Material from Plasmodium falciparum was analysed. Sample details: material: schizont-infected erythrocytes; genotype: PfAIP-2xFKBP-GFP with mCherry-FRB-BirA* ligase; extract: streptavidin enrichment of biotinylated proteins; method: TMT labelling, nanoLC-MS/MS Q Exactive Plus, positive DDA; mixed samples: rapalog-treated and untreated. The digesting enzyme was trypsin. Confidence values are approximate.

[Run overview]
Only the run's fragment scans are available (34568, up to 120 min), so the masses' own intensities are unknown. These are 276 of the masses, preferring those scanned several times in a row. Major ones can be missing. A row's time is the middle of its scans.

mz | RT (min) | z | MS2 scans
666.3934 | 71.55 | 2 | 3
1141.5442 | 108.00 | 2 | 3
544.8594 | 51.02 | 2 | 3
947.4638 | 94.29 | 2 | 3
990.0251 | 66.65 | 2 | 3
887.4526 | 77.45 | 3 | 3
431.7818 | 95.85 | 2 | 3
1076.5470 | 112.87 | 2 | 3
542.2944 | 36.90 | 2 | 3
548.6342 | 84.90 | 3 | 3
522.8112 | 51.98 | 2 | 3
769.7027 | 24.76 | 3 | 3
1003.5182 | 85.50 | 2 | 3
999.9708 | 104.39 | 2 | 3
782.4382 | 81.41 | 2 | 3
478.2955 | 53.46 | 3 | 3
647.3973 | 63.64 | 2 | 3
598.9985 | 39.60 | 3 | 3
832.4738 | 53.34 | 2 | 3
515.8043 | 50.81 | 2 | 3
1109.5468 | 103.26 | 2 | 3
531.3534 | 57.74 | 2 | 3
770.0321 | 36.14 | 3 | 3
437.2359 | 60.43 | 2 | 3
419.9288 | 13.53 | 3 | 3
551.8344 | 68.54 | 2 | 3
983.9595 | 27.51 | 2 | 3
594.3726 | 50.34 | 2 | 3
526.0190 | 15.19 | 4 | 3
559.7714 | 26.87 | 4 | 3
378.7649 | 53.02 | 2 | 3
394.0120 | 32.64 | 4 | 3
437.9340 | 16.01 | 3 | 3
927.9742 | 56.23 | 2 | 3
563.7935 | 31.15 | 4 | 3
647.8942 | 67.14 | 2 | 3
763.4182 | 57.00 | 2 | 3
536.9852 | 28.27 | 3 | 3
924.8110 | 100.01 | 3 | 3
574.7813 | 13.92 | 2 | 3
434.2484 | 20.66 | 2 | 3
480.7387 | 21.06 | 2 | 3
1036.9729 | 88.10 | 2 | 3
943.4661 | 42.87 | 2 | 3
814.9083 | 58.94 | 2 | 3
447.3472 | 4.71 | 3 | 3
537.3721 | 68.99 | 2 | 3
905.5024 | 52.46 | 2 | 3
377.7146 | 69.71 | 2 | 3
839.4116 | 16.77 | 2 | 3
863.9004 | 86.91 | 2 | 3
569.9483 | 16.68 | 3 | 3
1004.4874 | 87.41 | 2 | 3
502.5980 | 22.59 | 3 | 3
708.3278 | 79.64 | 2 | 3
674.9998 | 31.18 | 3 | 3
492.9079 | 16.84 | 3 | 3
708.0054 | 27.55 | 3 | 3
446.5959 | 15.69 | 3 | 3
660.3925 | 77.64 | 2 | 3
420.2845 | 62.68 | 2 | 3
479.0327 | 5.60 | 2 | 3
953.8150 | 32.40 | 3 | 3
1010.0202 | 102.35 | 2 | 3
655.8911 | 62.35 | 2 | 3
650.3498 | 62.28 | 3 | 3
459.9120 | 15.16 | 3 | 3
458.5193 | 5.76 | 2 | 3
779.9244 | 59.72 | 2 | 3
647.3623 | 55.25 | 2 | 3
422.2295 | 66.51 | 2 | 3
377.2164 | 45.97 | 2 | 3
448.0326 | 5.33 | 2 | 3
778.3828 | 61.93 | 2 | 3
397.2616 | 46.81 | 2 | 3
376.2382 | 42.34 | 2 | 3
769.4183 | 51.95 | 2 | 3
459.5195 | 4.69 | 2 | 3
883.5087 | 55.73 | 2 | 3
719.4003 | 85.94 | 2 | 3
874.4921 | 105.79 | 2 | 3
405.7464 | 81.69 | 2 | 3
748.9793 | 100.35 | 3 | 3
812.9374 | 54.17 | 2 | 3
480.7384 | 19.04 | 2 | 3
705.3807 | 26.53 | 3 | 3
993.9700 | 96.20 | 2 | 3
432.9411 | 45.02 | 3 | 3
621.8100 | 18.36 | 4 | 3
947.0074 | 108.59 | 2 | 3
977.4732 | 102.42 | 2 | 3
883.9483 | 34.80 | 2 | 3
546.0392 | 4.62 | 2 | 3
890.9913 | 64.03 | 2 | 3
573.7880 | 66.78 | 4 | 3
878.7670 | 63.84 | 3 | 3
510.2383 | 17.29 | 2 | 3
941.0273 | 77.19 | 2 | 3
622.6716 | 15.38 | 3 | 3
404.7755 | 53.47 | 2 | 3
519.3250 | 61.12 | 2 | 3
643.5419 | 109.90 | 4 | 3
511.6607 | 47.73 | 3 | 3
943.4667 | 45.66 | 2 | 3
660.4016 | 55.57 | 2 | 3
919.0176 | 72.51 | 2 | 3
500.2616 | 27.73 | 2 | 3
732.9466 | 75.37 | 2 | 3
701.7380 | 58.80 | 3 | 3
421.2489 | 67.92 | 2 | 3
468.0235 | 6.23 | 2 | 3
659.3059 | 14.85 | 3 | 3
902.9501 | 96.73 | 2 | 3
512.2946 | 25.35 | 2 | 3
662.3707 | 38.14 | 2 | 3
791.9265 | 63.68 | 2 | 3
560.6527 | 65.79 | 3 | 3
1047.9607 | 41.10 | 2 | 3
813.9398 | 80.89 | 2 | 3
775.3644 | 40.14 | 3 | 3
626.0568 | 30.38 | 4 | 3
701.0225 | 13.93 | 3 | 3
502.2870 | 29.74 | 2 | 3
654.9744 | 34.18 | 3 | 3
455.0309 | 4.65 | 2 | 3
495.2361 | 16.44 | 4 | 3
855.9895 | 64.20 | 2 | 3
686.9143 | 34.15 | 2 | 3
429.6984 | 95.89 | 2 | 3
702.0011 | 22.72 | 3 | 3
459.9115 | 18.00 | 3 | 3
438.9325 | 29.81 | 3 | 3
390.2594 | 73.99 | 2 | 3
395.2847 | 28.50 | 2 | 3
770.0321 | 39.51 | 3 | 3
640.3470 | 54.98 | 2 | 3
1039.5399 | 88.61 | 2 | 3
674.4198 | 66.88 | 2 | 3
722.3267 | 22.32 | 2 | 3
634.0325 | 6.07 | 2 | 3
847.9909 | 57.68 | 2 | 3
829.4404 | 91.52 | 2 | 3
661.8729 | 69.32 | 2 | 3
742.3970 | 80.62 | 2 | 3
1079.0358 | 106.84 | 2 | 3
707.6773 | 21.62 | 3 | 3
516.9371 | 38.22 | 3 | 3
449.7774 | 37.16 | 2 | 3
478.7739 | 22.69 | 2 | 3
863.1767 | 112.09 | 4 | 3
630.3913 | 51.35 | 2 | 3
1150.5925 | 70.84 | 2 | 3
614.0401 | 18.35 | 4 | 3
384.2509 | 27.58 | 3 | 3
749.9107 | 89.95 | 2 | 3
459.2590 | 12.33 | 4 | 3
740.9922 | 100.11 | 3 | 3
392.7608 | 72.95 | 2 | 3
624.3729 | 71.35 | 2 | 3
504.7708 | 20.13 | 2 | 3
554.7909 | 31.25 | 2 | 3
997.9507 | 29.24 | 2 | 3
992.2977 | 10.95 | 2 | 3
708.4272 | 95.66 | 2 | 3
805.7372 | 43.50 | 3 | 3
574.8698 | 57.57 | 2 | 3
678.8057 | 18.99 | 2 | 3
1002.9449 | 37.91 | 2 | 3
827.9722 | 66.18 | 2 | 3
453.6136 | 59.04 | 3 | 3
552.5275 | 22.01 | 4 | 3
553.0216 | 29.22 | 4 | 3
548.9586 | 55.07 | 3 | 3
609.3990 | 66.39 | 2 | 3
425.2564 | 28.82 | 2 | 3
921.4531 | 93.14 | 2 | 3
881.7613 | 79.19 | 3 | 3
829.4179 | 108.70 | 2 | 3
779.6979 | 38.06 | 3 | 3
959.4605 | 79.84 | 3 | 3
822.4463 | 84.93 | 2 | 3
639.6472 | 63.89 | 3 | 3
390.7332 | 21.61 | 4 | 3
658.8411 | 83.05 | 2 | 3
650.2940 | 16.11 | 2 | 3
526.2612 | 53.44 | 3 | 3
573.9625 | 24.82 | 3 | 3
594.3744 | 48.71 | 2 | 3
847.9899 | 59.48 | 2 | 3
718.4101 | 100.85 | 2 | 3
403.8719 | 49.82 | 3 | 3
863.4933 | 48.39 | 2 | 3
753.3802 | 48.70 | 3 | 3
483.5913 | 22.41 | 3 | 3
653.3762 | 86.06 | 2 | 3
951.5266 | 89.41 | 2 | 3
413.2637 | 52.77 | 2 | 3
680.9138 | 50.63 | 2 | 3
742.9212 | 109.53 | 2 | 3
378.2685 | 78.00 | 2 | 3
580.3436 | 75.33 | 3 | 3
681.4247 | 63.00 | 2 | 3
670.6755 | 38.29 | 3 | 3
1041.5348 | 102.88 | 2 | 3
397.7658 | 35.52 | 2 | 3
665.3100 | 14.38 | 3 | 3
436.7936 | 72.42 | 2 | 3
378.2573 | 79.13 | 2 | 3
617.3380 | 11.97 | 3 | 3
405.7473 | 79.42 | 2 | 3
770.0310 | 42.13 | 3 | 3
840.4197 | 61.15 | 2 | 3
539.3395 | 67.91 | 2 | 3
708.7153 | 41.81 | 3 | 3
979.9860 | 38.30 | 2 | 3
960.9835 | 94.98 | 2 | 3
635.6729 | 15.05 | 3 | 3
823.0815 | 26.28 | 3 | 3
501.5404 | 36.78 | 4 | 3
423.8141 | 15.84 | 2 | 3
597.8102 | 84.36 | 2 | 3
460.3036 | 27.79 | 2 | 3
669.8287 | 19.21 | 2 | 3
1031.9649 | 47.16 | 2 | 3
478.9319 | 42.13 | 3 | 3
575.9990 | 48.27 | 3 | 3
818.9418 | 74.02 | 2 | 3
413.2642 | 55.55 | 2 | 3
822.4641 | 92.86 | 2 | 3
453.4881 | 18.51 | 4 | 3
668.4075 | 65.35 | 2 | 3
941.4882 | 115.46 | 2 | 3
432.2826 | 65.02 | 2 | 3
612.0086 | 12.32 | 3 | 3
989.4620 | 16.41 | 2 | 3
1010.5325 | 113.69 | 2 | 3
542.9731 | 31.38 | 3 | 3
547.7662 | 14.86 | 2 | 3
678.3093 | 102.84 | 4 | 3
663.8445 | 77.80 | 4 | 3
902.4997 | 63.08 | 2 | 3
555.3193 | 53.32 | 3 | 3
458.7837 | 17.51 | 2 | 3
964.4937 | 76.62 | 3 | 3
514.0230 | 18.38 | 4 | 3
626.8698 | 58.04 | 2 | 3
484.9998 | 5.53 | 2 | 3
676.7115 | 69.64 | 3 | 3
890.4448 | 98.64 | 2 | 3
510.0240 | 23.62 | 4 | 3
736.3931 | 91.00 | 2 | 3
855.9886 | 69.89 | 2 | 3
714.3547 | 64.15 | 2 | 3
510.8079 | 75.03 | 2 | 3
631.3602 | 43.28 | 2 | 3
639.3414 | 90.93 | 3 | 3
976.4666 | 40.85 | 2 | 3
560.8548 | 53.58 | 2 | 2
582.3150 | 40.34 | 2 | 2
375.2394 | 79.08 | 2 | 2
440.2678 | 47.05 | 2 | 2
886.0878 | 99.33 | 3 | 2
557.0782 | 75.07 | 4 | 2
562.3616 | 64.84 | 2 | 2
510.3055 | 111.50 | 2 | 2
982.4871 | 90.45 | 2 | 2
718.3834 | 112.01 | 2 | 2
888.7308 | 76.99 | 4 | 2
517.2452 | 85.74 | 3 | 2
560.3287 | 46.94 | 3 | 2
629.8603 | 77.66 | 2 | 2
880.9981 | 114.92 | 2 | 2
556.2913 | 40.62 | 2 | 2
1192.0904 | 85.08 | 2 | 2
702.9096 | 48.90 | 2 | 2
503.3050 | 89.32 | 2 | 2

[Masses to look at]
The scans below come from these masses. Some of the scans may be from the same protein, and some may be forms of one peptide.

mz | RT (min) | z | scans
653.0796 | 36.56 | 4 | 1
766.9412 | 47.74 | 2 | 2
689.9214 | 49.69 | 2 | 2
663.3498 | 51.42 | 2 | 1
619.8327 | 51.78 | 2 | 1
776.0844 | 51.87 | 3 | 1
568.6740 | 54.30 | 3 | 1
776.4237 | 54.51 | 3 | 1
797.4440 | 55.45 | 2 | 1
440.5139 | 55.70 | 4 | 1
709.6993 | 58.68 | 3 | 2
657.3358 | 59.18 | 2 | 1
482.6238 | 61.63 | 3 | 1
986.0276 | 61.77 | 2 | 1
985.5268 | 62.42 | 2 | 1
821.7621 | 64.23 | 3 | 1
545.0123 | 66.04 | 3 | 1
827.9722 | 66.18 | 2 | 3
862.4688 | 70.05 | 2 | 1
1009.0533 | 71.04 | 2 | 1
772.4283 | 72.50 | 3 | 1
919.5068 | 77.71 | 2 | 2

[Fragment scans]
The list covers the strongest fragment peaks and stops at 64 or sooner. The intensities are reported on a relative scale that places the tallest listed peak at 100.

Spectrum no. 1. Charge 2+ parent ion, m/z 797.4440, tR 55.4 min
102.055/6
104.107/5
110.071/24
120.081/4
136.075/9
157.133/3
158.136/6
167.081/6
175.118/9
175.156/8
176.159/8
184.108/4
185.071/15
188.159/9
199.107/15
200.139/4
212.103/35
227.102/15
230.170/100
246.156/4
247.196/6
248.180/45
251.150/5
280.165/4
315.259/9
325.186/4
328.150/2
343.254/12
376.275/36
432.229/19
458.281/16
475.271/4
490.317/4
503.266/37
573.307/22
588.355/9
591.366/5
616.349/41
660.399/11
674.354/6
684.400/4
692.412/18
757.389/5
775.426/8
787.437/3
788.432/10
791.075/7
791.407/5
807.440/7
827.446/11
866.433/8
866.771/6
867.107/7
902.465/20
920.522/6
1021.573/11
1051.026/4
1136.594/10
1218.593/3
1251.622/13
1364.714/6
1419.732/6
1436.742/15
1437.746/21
Top hit: [TMT6plex]-IDDTLN[Deamidated]TSQK[TMT6plex]
Certainty: 99%
From: Coatomer alpha subunit, putative (PF3D7_0606700, C6KSR5)
Fragment ions: y1 at 376.275, y3 at 591.366, y4 at 692.412, y5 at 807.440, y6 at 920.522, y7 at 1021.573, y8 at 1136.594, y9 at 1251.622, b1 at 343.254, b2 at 458.281, b3 at 573.307, b4 at 674.354, b5 at 787.437, b6 at 902.465, b9 at 1218.593, a1 at 315.259, parent-H2O 2+ at 788.432, tag ion at 230.170

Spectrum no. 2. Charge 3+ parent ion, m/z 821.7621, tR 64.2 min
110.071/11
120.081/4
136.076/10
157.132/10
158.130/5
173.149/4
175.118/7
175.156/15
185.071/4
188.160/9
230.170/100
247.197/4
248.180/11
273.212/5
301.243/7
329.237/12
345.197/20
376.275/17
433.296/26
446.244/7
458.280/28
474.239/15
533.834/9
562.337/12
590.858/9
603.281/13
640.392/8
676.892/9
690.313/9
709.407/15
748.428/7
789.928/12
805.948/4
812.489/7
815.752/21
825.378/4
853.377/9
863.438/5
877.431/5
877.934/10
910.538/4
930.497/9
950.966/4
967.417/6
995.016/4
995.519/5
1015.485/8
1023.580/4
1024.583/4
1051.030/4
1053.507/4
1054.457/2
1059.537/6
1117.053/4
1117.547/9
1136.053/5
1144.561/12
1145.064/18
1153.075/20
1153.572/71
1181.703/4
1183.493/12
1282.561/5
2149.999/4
Top hit: [TMT6plex]-DEESYNSEVNK[TMT6plex]FEGK[TMT6plex] as its M+1 isotope
Certainty: 99%
From: Coatomer alpha subunit, putative (PF3D7_0606700, C6KSR5)
Fragment ions: y1 at 376.275, y2 at 433.296, y3 at 562.337, y4 at 709.407, y5 2+ at 533.834, y6 2+ at 590.858, y7 2+ at 640.392, y9 2+ at 748.428, y12 2+ at 930.497, y13 2+ at 995.016, y14 2+ at 1059.537, b1 at 345.197, b2 at 474.239, b3 at 603.281, b4 at 690.313, b5 at 853.377, b6 at 967.417, b7 at 1054.457, b8 at 1183.493, b9 at 1282.561, b11 2+ at 877.431, b12 2+ at 950.966, b13 2+ at 1015.485, y14-NH3 2+ at 1051.030, a2 at 446.244, a5 at 825.378, parent-NH3 3+ at 815.752, F immonium at 120.081, Y immonium at 136.076, tag ion at 230.170, b11 2+ 13C at 877.934, y13 2+ 13C at 995.519

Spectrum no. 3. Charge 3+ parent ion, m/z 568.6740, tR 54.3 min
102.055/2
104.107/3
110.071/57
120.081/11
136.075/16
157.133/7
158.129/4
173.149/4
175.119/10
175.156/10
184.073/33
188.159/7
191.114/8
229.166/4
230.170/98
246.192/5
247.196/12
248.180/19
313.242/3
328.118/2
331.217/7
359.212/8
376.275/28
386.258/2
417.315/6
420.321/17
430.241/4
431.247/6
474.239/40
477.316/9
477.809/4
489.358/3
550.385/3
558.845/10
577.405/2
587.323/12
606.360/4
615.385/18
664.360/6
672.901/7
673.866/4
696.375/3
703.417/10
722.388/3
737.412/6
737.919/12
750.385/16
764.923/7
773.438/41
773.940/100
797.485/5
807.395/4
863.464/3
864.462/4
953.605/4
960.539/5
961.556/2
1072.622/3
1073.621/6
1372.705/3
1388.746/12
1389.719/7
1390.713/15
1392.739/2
Top hit: [TMT6plex]-EDLYGYK[TMT6plex]K[TMT6plex] as its M+1 isotope
Certainty: 99%
From: Uncharacterized protein (PF3D7_0609300, C6KSU0)
Fragment ions: y1 at 376.275, y4 at 953.605, y4 2+ at 477.316, y5 2+ at 558.845, y6 2+ at 615.385, y7 2+ at 672.901, b1 at 359.212, b2 at 474.239, b3 at 587.323, b4 at 750.385, b7 2+ at 664.360, a1 at 331.217, a4 at 722.388, E immonium at 102.055, Y immonium at 136.075, tag ion at 230.170

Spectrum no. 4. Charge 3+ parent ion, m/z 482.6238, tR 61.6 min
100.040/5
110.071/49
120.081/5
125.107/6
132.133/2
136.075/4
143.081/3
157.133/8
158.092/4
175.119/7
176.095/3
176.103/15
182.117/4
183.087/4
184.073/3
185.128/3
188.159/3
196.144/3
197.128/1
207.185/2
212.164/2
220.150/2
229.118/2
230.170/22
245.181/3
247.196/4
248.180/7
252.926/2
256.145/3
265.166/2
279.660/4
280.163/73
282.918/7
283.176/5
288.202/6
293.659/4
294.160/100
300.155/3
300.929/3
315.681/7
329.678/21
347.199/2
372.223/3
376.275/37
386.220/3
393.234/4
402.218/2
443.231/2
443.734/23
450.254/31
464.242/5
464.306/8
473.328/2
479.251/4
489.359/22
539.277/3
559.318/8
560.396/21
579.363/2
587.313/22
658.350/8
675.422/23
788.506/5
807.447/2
Top hit: [TMT6plex]-YGHALDALK[TMT6plex]
Certainty: 99%
From: Eukaryotic translation initiation factor 2 subunit 1 (eIF2alpha, Q8IBH7)
Fragment ions: y1 at 376.275, y2 at 489.359, y2 2+ at 245.181, y3 at 560.396, y4 at 675.422, y5 at 788.506, b1 at 393.234, b2 at 450.254, b3 at 587.313, b3 2+ at 294.160, b4 at 658.350, b4 2+ at 329.678, b5 2+ at 386.220, b6 2+ at 443.734, b7 2+ at 479.251, a3 at 559.318, internal AL-CO at 157.133, internal AL at 185.128, internal LD at 229.118, internal ALD at 300.155, H immonium at 110.071, Y immonium at 136.075, tag ion at 230.170

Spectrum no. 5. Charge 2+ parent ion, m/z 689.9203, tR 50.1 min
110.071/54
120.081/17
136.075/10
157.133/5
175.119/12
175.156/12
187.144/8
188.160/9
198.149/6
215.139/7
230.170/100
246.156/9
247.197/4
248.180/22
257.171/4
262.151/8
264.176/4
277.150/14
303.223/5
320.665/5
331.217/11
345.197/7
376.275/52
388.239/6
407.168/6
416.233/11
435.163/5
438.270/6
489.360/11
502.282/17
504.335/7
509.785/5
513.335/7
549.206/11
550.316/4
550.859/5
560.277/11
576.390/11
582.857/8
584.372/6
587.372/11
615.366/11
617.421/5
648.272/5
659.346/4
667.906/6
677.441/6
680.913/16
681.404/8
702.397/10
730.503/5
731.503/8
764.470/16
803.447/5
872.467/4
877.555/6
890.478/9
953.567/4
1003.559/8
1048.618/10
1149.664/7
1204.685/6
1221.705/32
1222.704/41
Top hit: [TMT6plex]-TGNISTSLK[TMT6plex]
Certainty: 99%
From: Coatomer alpha subunit, putative (PF3D7_0606700, C6KSR5)
Fragment ions: y1 at 376.275, y2 at 489.360, y3 at 576.390, y4 at 677.441, y5 at 764.470, y6 at 877.555, y8 at 1048.618, b1 at 331.217, b2 at 388.239, b3 at 502.282, b4 at 615.366, b5 at 702.397, b6 at 803.447, b7 at 890.478, b8 at 1003.559, b7-H2O at 872.467, a1 at 303.223, a4 at 587.372, parent-H2O 2+ at 680.913, parent-NH3 2+ at 681.404, tag ion at 230.170

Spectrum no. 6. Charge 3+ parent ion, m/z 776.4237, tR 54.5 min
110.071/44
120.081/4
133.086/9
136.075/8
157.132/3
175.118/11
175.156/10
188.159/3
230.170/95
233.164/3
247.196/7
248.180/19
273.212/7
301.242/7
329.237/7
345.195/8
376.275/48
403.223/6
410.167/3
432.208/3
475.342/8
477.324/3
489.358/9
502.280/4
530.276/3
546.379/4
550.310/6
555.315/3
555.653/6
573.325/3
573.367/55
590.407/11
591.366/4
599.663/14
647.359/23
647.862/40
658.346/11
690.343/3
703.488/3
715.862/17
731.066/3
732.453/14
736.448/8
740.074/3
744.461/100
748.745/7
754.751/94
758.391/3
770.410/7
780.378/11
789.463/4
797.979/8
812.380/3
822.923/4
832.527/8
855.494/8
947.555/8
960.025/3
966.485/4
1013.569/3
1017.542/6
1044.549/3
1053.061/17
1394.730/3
Top hit: [TMT6plex]-DANM[Oxidation]K[TMT6plex]ETN[Deamidated]DEITIK[TMT6plex] as its M+1 isotope
Certainty: 85%
From: aspartate--tRNA ligase (PF3D7_0102900, Q8I2B1)
Fragment ions: y1 at 376.275, y2 at 489.358, y3 at 590.407, y4 at 703.488, y5 at 832.527, y6 at 947.555, y11 3+ at 599.663, b1 at 345.195, b3 at 530.276, b8 2+ at 690.343, b10 2+ at 812.380, b5-NH3 at 1017.542, a3 at 502.280, parent-CH4SO 3+ at 754.751, parent-NH3 3+ at 770.410, tag ion at 230.170

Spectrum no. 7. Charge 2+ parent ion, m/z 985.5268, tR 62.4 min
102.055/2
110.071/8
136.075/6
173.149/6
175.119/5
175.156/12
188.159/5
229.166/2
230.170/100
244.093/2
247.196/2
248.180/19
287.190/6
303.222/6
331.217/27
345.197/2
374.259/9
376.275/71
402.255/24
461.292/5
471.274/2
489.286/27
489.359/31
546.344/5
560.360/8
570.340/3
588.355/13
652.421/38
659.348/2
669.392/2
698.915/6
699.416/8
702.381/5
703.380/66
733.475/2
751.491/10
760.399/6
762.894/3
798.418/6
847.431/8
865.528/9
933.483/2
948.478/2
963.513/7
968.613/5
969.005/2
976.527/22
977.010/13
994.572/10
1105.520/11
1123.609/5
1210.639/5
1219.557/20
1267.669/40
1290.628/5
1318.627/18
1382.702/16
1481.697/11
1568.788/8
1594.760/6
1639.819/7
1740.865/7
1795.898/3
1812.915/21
Top hit: [TMT6plex]-TASVN[Deamidated]GSEENVYLK[TMT6plex]
Certainty: 99%
From: Uncharacterized protein (PF3D7_1140400, Q8IHW1)
Fragment ions: y1 at 376.275, y2 at 489.359, y3 at 652.421, y4 at 751.491, y5 at 865.528, y6 at 994.572, y7 at 1123.609, y8 at 1210.639, y9 at 1267.669, y10 at 1382.702, y12 at 1568.788, y13 at 1639.819, b1 at 331.217, b2 at 402.255, b3 at 489.286, b4 at 588.355, b5 at 703.380, b6 at 760.399, b7 at 847.431, b9 at 1105.520, b10 at 1219.557, b11 at 1318.627, b12 at 1481.697, b13 at 1594.760, y4-H2O at 733.475, b3-H2O at 471.274, b4-H2O at 570.340, a1 at 303.222, a2 at 374.259, a3 at 461.292, a4 at 560.360, a11 at 1290.628, parent-H2O 2+ at 976.527, parent-NH3 2+ at 977.010, internal EN at 244.093, E immonium at 102.055, Y immonium at 136.075, tag ion at 230.170

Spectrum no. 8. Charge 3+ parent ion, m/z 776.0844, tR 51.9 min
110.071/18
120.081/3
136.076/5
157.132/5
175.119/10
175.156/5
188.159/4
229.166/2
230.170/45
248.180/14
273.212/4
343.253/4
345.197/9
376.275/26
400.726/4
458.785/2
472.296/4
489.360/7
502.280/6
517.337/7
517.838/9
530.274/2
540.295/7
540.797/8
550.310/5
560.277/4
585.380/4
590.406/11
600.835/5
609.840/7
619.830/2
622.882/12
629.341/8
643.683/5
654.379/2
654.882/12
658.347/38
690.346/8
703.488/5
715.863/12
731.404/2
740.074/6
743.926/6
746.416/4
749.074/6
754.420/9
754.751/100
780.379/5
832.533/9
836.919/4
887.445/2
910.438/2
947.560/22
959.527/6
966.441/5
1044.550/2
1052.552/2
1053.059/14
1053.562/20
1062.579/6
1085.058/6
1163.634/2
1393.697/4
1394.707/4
Top hit: [TMT6plex]-DANM[Oxidation]K[TMT6plex]ETN[Deamidated]DEITIK[TMT6plex]
Certainty: 99%
From: aspartate--tRNA ligase (PF3D7_0102900, Q8I2B1)
Fragment ions: y1 at 376.275, y2 at 489.360, y3 at 590.406, y4 at 703.488, y5 at 832.533, y6 at 947.560, y7 at 1062.579, b1 at 345.197, b3 at 530.274, b8 2+ at 690.346, b12-H2O 2+ at 910.438, a3 at 502.280, parent-CH4SO 3+ at 754.751, tag ion at 230.170

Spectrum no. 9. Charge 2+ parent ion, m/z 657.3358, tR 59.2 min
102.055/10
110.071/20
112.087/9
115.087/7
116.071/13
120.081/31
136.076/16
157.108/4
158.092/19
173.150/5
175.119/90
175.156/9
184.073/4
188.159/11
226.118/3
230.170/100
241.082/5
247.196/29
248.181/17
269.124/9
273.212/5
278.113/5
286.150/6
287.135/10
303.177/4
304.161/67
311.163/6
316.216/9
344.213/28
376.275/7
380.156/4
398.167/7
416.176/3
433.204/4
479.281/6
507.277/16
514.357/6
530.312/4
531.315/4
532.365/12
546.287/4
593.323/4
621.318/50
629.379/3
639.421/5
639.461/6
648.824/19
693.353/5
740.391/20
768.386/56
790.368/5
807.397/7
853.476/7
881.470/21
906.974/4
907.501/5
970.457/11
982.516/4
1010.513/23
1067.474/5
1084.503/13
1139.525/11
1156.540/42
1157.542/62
Top hit: [TMT6plex]-NYNFIEER
Certainty: 99%
From: Phosphoinositide-binding protein, putative (PF3D7_0720700, Q8IBP4)
Fragment ions: y1 at 175.119, y2 at 304.161, y3 at 433.204, y4 at 546.287, y5 at 693.353, y6 at 807.397, y7 at 970.457, b1 at 344.213, b2 at 507.277, b3 at 621.318, b4 at 768.386, b5 at 881.470, b6 at 1010.513, y1-H2O at 157.108, y1-NH3 at 158.092, y2-H2O at 286.150, y2-NH3 at 287.135, y3-NH3 at 416.176, y6-NH3 at 790.368, a1 at 316.216, a2 at 479.281, a3 at 593.323, a4 at 740.391, a5 at 853.476, a6 at 982.516, parent-NH3 2+ at 648.824, internal YN at 278.113, E immonium at 102.055, R-NH3 immonium at 112.087, F immonium at 120.081, Y immonium at 136.076, tag ion at 230.170

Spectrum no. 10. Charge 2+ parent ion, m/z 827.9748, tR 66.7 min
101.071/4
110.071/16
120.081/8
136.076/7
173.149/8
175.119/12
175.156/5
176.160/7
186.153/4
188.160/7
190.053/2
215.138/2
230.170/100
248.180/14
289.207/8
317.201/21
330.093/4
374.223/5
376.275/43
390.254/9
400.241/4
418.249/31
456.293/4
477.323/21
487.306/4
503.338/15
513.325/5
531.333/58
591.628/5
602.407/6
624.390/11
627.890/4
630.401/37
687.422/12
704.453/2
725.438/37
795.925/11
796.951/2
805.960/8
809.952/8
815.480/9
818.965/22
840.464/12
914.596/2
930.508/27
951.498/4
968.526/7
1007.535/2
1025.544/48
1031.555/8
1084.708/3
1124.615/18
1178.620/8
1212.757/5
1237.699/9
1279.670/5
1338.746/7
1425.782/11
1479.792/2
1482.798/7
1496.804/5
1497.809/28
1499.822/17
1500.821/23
Top hit: [TMT6plex]-STLVGQDTFTK[TMT6plex]
Certainty: 75%
Fragment ions: y1 at 376.275, y2 at 477.323, y3 at 624.390, y4 at 725.438, y5 at 840.464, y6 at 968.526, y7 at 1025.544, y8 at 1124.615, y9 at 1237.699, y10 at 1338.746, b1 at 317.201, b2 at 418.249, b3 at 531.333, b4 at 630.401, b5 at 687.422, b6 at 815.480, b7 at 930.508, b8 at 1031.555, b9 at 1178.620, b10 at 1279.670, y6-NH3 at 951.498, y7-H2O at 1007.535, b2-H2O at 400.241, b3-H2O at 513.325, a1 at 289.207, a2 at 390.254, a3 at 503.338, a4 at 602.407, parent-H2O 2+ at 818.965, internal TL at 215.138, Q immonium at 101.071, F immonium at 120.081, tag ion at 230.170

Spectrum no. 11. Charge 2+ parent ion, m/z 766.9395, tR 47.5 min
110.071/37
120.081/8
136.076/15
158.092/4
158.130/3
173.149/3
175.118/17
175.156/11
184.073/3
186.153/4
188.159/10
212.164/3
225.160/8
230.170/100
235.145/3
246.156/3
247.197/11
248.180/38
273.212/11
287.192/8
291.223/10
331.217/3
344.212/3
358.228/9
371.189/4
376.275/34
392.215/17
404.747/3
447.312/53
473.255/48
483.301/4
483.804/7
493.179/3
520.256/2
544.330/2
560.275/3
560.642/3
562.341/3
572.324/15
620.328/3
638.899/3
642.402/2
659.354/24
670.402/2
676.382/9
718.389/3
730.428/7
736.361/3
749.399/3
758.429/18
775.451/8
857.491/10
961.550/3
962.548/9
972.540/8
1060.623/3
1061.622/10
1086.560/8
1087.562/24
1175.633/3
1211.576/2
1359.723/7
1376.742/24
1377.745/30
Top hit: [TMT6plex]-GADVSVVNDAK[TMT6plex]
Certainty: 99%
From: Trafficking protein particle complex subunit 8, putative (PF3D7_0505100, Q8I451)
Fragment ions: y1 at 376.275, y2 at 447.312, y3 at 562.341, y4 at 676.382, y5 at 775.451, y7 at 961.550, y8 at 1060.623, b1 at 287.192, b2 at 358.228, b3 at 473.255, b4 at 572.324, b5 at 659.354, b6 at 758.429, b7 at 857.491, b9 at 1086.560, y3-H2O at 544.330, a6 at 730.428, tag ion at 230.170

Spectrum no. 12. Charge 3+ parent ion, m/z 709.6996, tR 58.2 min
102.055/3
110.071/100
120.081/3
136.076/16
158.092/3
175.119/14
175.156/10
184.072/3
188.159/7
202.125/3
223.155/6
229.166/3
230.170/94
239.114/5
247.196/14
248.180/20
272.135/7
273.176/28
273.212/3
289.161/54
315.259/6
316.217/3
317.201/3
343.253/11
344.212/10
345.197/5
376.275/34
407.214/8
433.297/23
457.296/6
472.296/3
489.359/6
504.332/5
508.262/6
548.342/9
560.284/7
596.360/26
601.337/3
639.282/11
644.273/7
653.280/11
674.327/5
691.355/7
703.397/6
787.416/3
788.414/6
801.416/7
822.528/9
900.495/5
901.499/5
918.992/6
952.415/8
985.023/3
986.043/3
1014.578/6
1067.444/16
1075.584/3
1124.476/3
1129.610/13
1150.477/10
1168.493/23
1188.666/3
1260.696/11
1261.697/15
Top hit: [TMT6plex]-DNTNYN[Deamidated]DTHIIYGK[TMT6plex]
Certainty: 95%
From: Trafficking protein particle complex subunit 8, putative (PF3D7_0505100, Q8I451)
Fragment ions: y1 at 376.275, y2 at 433.297, y3 at 596.360, y5 at 822.528, b1 at 345.197, b3 at 560.284, b4 at 674.327, b6 at 952.415, b7 at 1067.444, b8 at 1168.493, b9 2+ at 653.280, b8-H2O at 1150.477, b9-H2O 2+ at 644.273, a1 at 317.201, H immonium at 110.071, Y immonium at 136.076, tag ion at 230.170

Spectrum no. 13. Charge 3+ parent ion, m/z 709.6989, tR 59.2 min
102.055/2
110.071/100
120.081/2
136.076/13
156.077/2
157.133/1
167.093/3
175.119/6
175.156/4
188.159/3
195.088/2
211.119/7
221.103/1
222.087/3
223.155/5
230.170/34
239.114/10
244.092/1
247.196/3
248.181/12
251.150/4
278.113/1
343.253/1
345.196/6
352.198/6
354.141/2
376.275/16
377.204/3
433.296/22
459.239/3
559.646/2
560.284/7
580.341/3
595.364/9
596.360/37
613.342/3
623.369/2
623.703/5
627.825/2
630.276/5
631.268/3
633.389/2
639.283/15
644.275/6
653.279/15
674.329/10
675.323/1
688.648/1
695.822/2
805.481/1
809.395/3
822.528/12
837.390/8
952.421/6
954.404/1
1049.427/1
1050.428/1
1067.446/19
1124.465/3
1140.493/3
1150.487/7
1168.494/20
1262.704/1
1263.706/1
The same precursor as scan 12. The peaks in common include scan 12's b6, b7, b8, b9 2+, y1, y2, y3 and y5.
Top hit: [TMT6plex]-DNTNYN[Deamidated]DTHIIYGK[TMT6plex]
Certainty: 99%
From: Trafficking protein particle complex subunit 8, putative (PF3D7_0505100, Q8I451)
Fragment ions: y1 at 376.275, y2 at 433.296, y3 at 596.360, y5 at 822.528, b1 at 345.196, b2 at 459.239, b3 at 560.284, b4 at 674.329, b5 at 837.390, b6 at 952.421, b7 at 1067.446, b8 at 1168.494, b9 2+ at 653.279, b7-H2O at 1049.427, b7-NH3 at 1050.428, b8-H2O at 1150.487, b9-H2O 2+ at 644.275, a5 at 809.395, a8 at 1140.493, internal TH-CO at 211.119, internal TH-H2O at 221.103, internal HI-CO at 223.155, internal TH at 239.114, internal HI at 251.150, internal NY at 278.113, internal THI at 352.198, internal DTH at 354.141, H immonium at 110.071, Y immonium at 136.076, tag ion at 230.170

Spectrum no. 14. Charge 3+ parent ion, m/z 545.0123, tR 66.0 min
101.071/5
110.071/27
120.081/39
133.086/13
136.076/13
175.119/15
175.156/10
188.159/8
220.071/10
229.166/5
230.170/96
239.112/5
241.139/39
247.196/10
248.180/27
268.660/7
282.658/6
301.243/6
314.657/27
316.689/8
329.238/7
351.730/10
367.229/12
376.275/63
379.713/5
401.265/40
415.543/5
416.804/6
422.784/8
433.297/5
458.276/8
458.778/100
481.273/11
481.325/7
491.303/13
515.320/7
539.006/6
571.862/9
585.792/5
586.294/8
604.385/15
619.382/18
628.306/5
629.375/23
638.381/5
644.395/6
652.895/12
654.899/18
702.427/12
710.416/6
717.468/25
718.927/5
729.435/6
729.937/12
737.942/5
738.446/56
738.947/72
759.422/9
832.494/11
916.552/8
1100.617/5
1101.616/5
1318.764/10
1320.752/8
Top hit: [TMT6plex]-VK[TMT6plex]DDILDK[TMT6plex]
Certainty: 95%
From: Phosphoinositide-binding protein, putative (PF3D7_0720700, Q8IBP4)
Fragment ions: y1 at 376.275, y2 at 491.303, y3 at 604.385, y4 at 717.468, y5 at 832.494, y7 2+ at 652.895, b1 at 329.238, b3 2+ at 401.265, b4 at 916.552, b4 2+ at 458.778, b5 2+ at 515.320, b6 2+ at 571.862, b7 2+ at 629.375, a1 at 301.243, parent-H2O 3+ at 539.006, tag ion at 230.170

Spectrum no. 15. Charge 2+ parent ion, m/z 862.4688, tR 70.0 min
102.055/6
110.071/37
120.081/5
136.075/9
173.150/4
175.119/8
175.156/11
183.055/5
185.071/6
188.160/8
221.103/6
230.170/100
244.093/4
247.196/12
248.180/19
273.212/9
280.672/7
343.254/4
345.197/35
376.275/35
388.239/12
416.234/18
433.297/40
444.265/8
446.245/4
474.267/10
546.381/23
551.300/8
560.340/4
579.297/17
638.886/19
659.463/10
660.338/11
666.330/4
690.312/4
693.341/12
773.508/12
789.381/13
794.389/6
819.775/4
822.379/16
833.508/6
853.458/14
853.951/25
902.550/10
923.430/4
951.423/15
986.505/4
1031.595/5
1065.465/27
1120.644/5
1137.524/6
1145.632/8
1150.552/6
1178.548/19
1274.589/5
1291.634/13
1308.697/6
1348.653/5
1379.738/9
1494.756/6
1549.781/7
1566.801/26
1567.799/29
Top hit: [TMT6plex]-DAYNEENLLGK[TMT6plex]
Certainty: 99%
From: aspartate--tRNA ligase (PF3D7_0102900, Q8I2B1)
Fragment ions: y1 at 376.275, y2 at 433.297, y3 at 546.381, y4 at 659.463, y5 at 773.508, y6 at 902.550, y7 at 1031.595, y8 at 1145.632, y9 at 1308.697, y10 at 1379.738, b1 at 345.197, b2 at 416.234, b3 at 579.297, b4 at 693.341, b5 at 822.379, b6 at 951.423, b7 at 1065.465, b8 at 1178.548, b9 at 1291.634, b10 at 1348.653, a2 at 388.239, a3 at 551.300, a5 at 794.389, a6 at 923.430, a8 at 1150.552, parent-H2O 2+ at 853.458, parent-NH3 2+ at 853.951, internal NE at 244.093, E immonium at 102.055, Y immonium at 136.075, tag ion at 230.170

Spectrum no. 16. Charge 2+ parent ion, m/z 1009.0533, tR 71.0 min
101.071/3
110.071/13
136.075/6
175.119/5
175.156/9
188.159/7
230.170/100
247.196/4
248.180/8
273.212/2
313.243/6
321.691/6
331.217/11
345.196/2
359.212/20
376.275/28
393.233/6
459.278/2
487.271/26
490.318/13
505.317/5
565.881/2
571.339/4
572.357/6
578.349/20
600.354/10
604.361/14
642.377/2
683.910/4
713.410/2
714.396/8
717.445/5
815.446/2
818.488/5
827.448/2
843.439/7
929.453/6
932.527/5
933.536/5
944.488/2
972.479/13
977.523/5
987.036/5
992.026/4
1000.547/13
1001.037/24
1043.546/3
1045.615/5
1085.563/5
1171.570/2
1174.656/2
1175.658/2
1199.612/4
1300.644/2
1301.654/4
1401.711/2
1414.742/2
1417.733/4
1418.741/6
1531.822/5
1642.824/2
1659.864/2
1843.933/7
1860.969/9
Top hit: [TMT6plex]-EQINEEINTLNNK[TMT6plex]
Certainty: 99%
From: Trafficking protein particle complex subunit 8, putative (PF3D7_0505100, Q8I451)
Fragment ions: y1 at 376.275, y2 at 490.318, y3 at 604.361, y4 at 717.445, y5 at 818.488, y6 at 932.527, y7 at 1045.615, y8 at 1174.656, y10 at 1417.733, b1 at 359.212, b2 at 487.271, b3 at 600.354, b4 at 714.396, b5 at 843.439, b6 at 972.479, b7 at 1085.563, b8 at 1199.612, b9 at 1300.644, a1 at 331.217, a2 at 459.278, a3 at 572.357, a5 at 815.446, a6 at 944.488, parent-NH3 2+ at 1000.547, Q immonium at 101.071, tag ion at 230.170, y6 13C at 933.536, y8 13C at 1175.658, y10 13C at 1418.741

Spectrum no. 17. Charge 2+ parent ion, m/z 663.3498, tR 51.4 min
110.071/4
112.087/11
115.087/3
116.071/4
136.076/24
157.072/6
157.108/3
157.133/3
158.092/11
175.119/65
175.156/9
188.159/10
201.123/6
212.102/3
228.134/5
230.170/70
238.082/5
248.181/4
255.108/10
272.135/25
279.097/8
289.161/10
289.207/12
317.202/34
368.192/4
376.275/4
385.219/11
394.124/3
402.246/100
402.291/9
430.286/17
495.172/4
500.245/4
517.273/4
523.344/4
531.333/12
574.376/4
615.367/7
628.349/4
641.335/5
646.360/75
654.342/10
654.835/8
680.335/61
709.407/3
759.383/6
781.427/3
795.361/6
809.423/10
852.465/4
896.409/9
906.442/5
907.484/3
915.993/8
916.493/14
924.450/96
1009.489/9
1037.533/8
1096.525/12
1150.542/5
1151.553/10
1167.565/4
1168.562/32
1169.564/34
Top hit: [TMT6plex]-SLTDYDINR
Certainty: 99%
From: Small heat shock protein, putative (PF3D7_1304500, Q8IES0)
Fragment ions: y1 at 175.119, y2 at 289.161, y3 at 402.246, y4 at 517.273, y5 at 680.335, y6 at 795.361, y7 at 896.409, y8 at 1009.489, b1 at 317.202, b2 at 430.286, b3 at 531.333, b4 at 646.360, b5 at 809.423, b6 at 924.450, b7 at 1037.533, y1-H2O at 157.108, y1-NH3 at 158.092, y2-NH3 at 272.135, y3-NH3 at 385.219, y4-NH3 at 500.245, b4-H2O at 628.349, b6-H2O at 906.442, a1 at 289.207, a2 at 402.291, a5 at 781.427, parent-H2O 2+ at 654.342, parent-NH3 2+ at 654.835, internal IN at 228.134, internal DY at 279.097, internal DYD at 394.124, internal TDYD at 495.172, R-NH3 immonium at 112.087, Y immonium at 136.076, tag ion at 230.170

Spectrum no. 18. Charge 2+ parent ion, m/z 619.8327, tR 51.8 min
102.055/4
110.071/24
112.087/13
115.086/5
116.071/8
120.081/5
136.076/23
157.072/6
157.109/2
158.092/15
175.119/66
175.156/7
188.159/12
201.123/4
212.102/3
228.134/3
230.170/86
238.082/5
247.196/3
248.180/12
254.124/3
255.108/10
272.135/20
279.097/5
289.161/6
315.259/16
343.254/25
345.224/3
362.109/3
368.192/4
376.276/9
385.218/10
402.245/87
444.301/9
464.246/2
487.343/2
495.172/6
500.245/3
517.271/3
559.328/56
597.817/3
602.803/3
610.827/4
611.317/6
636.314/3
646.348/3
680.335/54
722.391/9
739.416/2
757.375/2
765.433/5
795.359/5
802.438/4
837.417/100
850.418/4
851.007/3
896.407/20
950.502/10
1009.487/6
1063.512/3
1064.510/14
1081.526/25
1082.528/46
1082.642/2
Against scan 17, this peptide measures about 87.03 Da lighter. Recurring here: scan 17's y1, y2, y3, y4, y5, y6 and y7. Moved by the same mass: scan 17's b2 to 343.254 (b1 here), b3 to 444.301 (b2 here), b4 to 559.328 (b3 here), b5 to 722.391 (b4 here), b6 to 837.417 (b5 here).
Top hit: [TMT6plex]-LTDYDINR
Certainty: 99%
From: Small heat shock protein, putative (PF3D7_1304500, Q8IES0)
Fragment ions: y1 at 175.119, y2 at 289.161, y3 at 402.245, y4 at 517.271, y5 at 680.335, y6 at 795.359, y7 at 896.407, b1 at 343.254, b2 at 444.301, b3 at 559.328, b4 at 722.391, b5 at 837.417, b6 at 950.502, y1-H2O at 157.109, y1-NH3 at 158.092, y2-NH3 at 272.135, y3-NH3 at 385.218, y4-NH3 at 500.245, a1 at 315.259, parent-H2O 2+ at 610.827, parent-NH3 2+ at 611.317, internal IN at 228.134, internal DY at 279.097, internal TDYD at 495.172, R-NH3 immonium at 112.087, Y immonium at 136.076, tag ion at 230.170

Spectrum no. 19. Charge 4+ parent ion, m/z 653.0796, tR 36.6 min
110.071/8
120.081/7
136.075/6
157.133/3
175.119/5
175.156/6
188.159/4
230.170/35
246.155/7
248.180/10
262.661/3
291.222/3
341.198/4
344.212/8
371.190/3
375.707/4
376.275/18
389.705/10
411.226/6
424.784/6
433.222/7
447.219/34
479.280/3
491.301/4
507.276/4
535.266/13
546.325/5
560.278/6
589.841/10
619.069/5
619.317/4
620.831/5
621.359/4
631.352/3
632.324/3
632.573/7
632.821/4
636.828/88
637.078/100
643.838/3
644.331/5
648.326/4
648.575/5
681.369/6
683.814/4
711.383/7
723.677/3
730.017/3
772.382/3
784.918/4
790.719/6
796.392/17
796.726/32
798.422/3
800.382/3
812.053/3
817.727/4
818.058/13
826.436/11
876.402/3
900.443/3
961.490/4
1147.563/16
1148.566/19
Top hit: [TMT6plex]-NYRDDM[Oxidation]FNESNEK[TMT6plex]DK[TMT6plex] as its M+1 isotope
Certainty: 99%
From: Phosphoinositide-binding protein, putative (PF3D7_0720700, Q8IBP4)
Fragment ions: y1 at 376.275, y2 at 491.301, y2 2+ at 246.155, y3 2+ at 424.784, y5 2+ at 546.325, y6 2+ at 589.841, y8 2+ at 711.383, y9 2+ at 784.918, b1 at 344.212, b2 at 507.276, b4 2+ at 389.705, b5 2+ at 447.219, b5-NH3 at 876.402, a2 at 479.280, parent-CH4SO 4+ at 636.828, parent-H2O 4+ at 648.326, parent-NH3 4+ at 648.575, F immonium at 120.081, Y immonium at 136.075, tag ion at 230.170, parent-CH4SO 4+ 13C at 637.078

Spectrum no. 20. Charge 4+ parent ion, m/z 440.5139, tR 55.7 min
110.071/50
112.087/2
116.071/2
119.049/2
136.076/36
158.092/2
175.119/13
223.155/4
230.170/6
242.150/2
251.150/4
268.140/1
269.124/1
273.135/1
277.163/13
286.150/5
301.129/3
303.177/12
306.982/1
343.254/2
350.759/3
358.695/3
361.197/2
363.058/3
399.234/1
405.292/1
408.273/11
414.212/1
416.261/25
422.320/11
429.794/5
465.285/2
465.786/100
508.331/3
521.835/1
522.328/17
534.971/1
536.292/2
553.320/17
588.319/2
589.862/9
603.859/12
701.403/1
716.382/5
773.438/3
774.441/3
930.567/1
Top hit: [TMT6plex]-IK[TMT6plex]DDIYHIQR
Certainty: 99%
From: Trafficking protein particle complex subunit 8, putative (PF3D7_0505100, Q8I451)
Fragment ions: y1 at 175.119, y2 at 303.177, y3 at 416.261, y4 at 553.320, y4 2+ at 277.163, y5 at 716.382, y5 2+ at 358.695, b1 at 343.254, b2 2+ at 350.759, b3 2+ at 408.273, b4 at 930.567, b4 2+ at 465.786, b5 2+ at 522.328, b6 2+ at 603.859, y1-NH3 at 158.092, y2-NH3 at 286.150, y3-NH3 at 399.234, y4-NH3 at 536.292, internal HI-CO at 223.155, internal IQ at 242.150, internal HI at 251.150, internal YH-CO at 273.135, internal YH at 301.129, internal IYH at 414.212, internal K[TMT6plex]DD at 588.319, internal K[TMT6plex]DDI at 701.403, H immonium at 110.071, R-NH3 immonium at 112.087, Y immonium at 136.076, tag ion at 230.170

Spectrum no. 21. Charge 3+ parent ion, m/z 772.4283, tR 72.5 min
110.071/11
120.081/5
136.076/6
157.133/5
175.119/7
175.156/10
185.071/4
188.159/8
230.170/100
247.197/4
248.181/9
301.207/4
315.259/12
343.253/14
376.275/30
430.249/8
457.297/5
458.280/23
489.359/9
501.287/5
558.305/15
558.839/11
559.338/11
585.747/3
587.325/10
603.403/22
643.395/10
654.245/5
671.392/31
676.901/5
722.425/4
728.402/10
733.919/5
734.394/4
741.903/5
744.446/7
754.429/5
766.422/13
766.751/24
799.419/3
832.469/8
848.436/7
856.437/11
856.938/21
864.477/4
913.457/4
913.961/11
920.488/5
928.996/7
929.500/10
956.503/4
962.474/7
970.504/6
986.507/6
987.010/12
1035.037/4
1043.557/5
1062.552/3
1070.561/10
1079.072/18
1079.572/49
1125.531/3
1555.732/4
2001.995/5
Top hit: [TMT6plex]-IDEFNNYK[TMT6plex]NDNIK[TMT6plex] as its M+1 isotope
Certainty: 99%
From: Phosphoinositide-binding protein, putative (PF3D7_0720700, Q8IBP4)
Fragment ions: y1 at 376.275, y2 at 489.359, y3 at 603.403, y5 at 832.469, y7 2+ at 676.901, y8 2+ at 733.919, y10 2+ at 864.477, y11 2+ at 928.996, y12 2+ at 986.507, b1 at 343.253, b2 at 458.280, b3 at 587.325, b4 at 734.394, b5 at 848.436, b6 at 962.474, b7 at 1125.531, b8 2+ at 741.903, b10 2+ at 856.437, b11 2+ at 913.457, y11-NH3 2+ at 920.488, a1 at 315.259, parent-NH3 3+ at 766.422, F immonium at 120.081, Y immonium at 136.076, tag ion at 230.170, parent-NH3 3+ 13C at 766.751, b10 2+ 13C at 856.938, b11 2+ 13C at 913.961, y11 2+ 13C at 929.500, y12 2+ 13C at 987.010

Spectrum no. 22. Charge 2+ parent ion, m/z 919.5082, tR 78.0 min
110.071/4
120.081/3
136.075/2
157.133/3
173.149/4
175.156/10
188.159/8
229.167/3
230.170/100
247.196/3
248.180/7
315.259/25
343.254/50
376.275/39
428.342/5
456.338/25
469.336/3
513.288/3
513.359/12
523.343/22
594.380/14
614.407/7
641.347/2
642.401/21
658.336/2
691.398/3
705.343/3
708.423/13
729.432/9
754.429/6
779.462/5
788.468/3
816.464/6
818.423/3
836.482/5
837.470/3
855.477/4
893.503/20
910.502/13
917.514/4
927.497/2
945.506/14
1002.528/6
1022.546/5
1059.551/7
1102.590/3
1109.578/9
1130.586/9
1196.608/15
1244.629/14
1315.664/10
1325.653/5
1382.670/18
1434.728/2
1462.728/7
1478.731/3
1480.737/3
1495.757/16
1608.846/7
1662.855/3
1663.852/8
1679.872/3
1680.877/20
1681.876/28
Top hit: [TMT6plex]-LLGESSEGGANAFK[TMT6plex]
Certainty: 99%
From: aspartate--tRNA ligase (PF3D7_0102900, Q8I2B1)
Fragment ions: y1 at 376.275, y2 at 523.343, y3 at 594.380, y4 at 708.423, y5 at 779.462, y6 at 836.482, y7 at 893.503, y8 at 1022.546, y9 at 1109.578, y10 at 1196.608, y11 at 1325.653, y12 at 1382.670, y13 at 1495.757, b1 at 343.254, b2 at 456.338, b3 at 513.359, b4 at 642.401, b5 at 729.432, b6 at 816.464, b7 at 945.506, b8 at 1002.528, b9 at 1059.551, b10 at 1130.586, b11 at 1244.629, b12 at 1315.664, b13 at 1462.728, y4-NH3 at 691.398, y13-NH3 at 1478.731, b7-H2O at 927.497, a1 at 315.259, a2 at 428.342, a4 at 614.407, a6 at 788.468, a7 at 917.514, a10 at 1102.590, parent-H2O 2+ at 910.502, F immonium at 120.081, tag ion at 230.170

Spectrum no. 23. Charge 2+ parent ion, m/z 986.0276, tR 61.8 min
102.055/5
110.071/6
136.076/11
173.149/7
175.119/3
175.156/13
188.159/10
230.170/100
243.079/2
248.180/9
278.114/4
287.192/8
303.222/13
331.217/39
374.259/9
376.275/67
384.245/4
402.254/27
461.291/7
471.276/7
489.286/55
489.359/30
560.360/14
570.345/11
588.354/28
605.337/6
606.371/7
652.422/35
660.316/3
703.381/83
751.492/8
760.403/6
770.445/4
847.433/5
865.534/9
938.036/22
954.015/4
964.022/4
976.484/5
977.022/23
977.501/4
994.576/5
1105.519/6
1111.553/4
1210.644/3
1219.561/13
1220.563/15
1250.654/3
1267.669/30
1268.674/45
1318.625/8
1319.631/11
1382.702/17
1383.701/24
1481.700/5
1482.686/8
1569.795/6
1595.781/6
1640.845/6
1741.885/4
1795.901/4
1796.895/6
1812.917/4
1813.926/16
Top hit: [TMT6plex]-TASVN[Deamidated]GSEENVYLK[TMT6plex] as its M+1 isotope
Certainty: 90%
From: Uncharacterized protein (PF3D7_1140400, Q8IHW1)
Fragment ions: y1 at 376.275, y2 at 489.359, y3 at 652.422, y4 at 751.492, y5 at 865.534, y6 at 994.576, y8 at 1210.644, y9 at 1267.669, y10 at 1382.702, b1 at 331.217, b2 at 402.254, b3 at 489.286, b4 at 588.354, b5 at 703.381, b6 at 760.403, b7 at 847.433, b8 at 976.484, b9 at 1105.519, b10 at 1219.561, b11 at 1318.625, b12 at 1481.700, y9-NH3 at 1250.654, b2-H2O at 384.245, b3-H2O at 471.276, b4-H2O at 570.345, a1 at 303.222, a2 at 374.259, a3 at 461.291, a4 at 560.360, E immonium at 102.055, Y immonium at 136.076, tag ion at 230.170, b10 13C at 1220.563, y9 13C at 1268.674, b11 13C at 1319.631, y10 13C at 1383.701

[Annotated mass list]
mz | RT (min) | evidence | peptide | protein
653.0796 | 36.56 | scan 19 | [TMT6plex]-NYRDDM[Oxidation]FNESNEK[TMT6plex]DK[TMT6plex] as its M+1 isotope | Phosphoinositide-binding protein, putative (Q8IBP4)
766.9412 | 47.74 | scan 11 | [TMT6plex]-GADVSVVNDAK[TMT6plex] | Trafficking protein particle complex subunit 8, putative (Q8I451)
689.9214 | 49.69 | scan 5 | [TMT6plex]-TGNISTSLK[TMT6plex] | Coatomer alpha subunit, putative (C6KSR5)
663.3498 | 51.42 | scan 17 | [TMT6plex]-SLTDYDINR | Small heat shock protein, putative (Q8IES0)
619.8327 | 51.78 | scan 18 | [TMT6plex]-LTDYDINR | Small heat shock protein, putative (Q8IES0)
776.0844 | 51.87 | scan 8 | [TMT6plex]-DANM[Oxidation]K[TMT6plex]ETN[Deamidated]DEITIK[TMT6plex] | aspartate--tRNA ligase (Q8I2B1)
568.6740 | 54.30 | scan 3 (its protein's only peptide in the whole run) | [TMT6plex]-EDLYGYK[TMT6plex]K[TMT6plex] as its M+1 isotope | Uncharacterized protein (C6KSU0) (rests on one peptide)
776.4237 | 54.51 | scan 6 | [TMT6plex]-DANM[Oxidation]K[TMT6plex]ETN[Deamidated]DEITIK[TMT6plex] as its M+1 isotope | aspartate--tRNA ligase (Q8I2B1)
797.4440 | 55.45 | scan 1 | [TMT6plex]-IDDTLN[Deamidated]TSQK[TMT6plex] | Coatomer alpha subunit, putative (C6KSR5)
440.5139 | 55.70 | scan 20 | [TMT6plex]-IK[TMT6plex]DDIYHIQR | Trafficking protein particle complex subunit 8, putative (Q8I451)
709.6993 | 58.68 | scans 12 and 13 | [TMT6plex]-DNTNYN[Deamidated]DTHIIYGK[TMT6plex] | Trafficking protein particle complex subunit 8, putative (Q8I451)
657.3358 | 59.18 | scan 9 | [TMT6plex]-NYNFIEER | Phosphoinositide-binding protein, putative (Q8IBP4)
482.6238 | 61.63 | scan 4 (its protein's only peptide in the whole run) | [TMT6plex]-YGHALDALK[TMT6plex] | eIF2alpha (rests on one peptide)
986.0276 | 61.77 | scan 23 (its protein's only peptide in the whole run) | [TMT6plex]-TASVN[Deamidated]GSEENVYLK[TMT6plex] as its M+1 isotope | Uncharacterized protein (Q8IHW1) (rests on one peptide)
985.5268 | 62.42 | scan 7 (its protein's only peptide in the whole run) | [TMT6plex]-TASVN[Deamidated]GSEENVYLK[TMT6plex] | Uncharacterized protein (Q8IHW1) (rests on one peptide)
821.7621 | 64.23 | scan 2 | [TMT6plex]-DEESYNSEVNK[TMT6plex]FEGK[TMT6plex] as its M+1 isotope | Coatomer alpha subunit, putative (C6KSR5)
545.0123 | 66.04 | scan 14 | [TMT6plex]-VK[TMT6plex]DDILDK[TMT6plex] | Phosphoinositide-binding protein, putative (Q8IBP4)
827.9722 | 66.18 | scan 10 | [TMT6plex]-STLVGQDTFTK[TMT6plex] (uncertain) | -
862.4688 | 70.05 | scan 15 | [TMT6plex]-DAYNEENLLGK[TMT6plex] | aspartate--tRNA ligase (Q8I2B1)
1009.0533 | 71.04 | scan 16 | [TMT6plex]-EQINEEINTLNNK[TMT6plex] | Trafficking protein particle complex subunit 8, putative (Q8I451)
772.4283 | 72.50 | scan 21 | [TMT6plex]-IDEFNNYK[TMT6plex]NDNIK[TMT6plex] as its M+1 isotope | Phosphoinositide-binding protein, putative (Q8IBP4)
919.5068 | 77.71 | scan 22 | [TMT6plex]-LLGESSEGGANAFK[TMT6plex] | aspartate--tRNA ligase (Q8I2B1)

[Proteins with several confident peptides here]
- Scans 1, 2 and 5: 3 peptides of Coatomer alpha subunit, putative (PF3D7_0606700, C6KSR5). These scans cover residues 1025-1034, 1149-1163 and 1226-1234 of its 1512 residues.
- Scans 6, 8, 15 and 22: 3 peptides of aspartate--tRNA ligase (PF3D7_0102900, Q8I2B1). These scans cover residues 167-177, 278-291 and 341-354 of its 626 residues.
- Scans 9, 14, 19 and 21: 4 peptides of Phosphoinositide-binding protein, putative (PF3D7_0720700, Q8IBP4). These scans cover residues 89-96, 1627-1634, 1845-1859 and 1922-1934 of its 2166 residues.
- Scans 11, 12, 13, 16 and 20: 4 peptides of Trafficking protein particle complex subunit 8, putative (PF3D7_0505100, Q8I451). These scans cover residues 714-724, 1045-1057, 2361-2374 and 2458-2467 of its 2754 residues.
- Scans 17 and 18: 2 peptides of Small heat shock protein, putative (PF3D7_1304500, Q8IES0). These scans cover residues 71-79 of its 211 residues.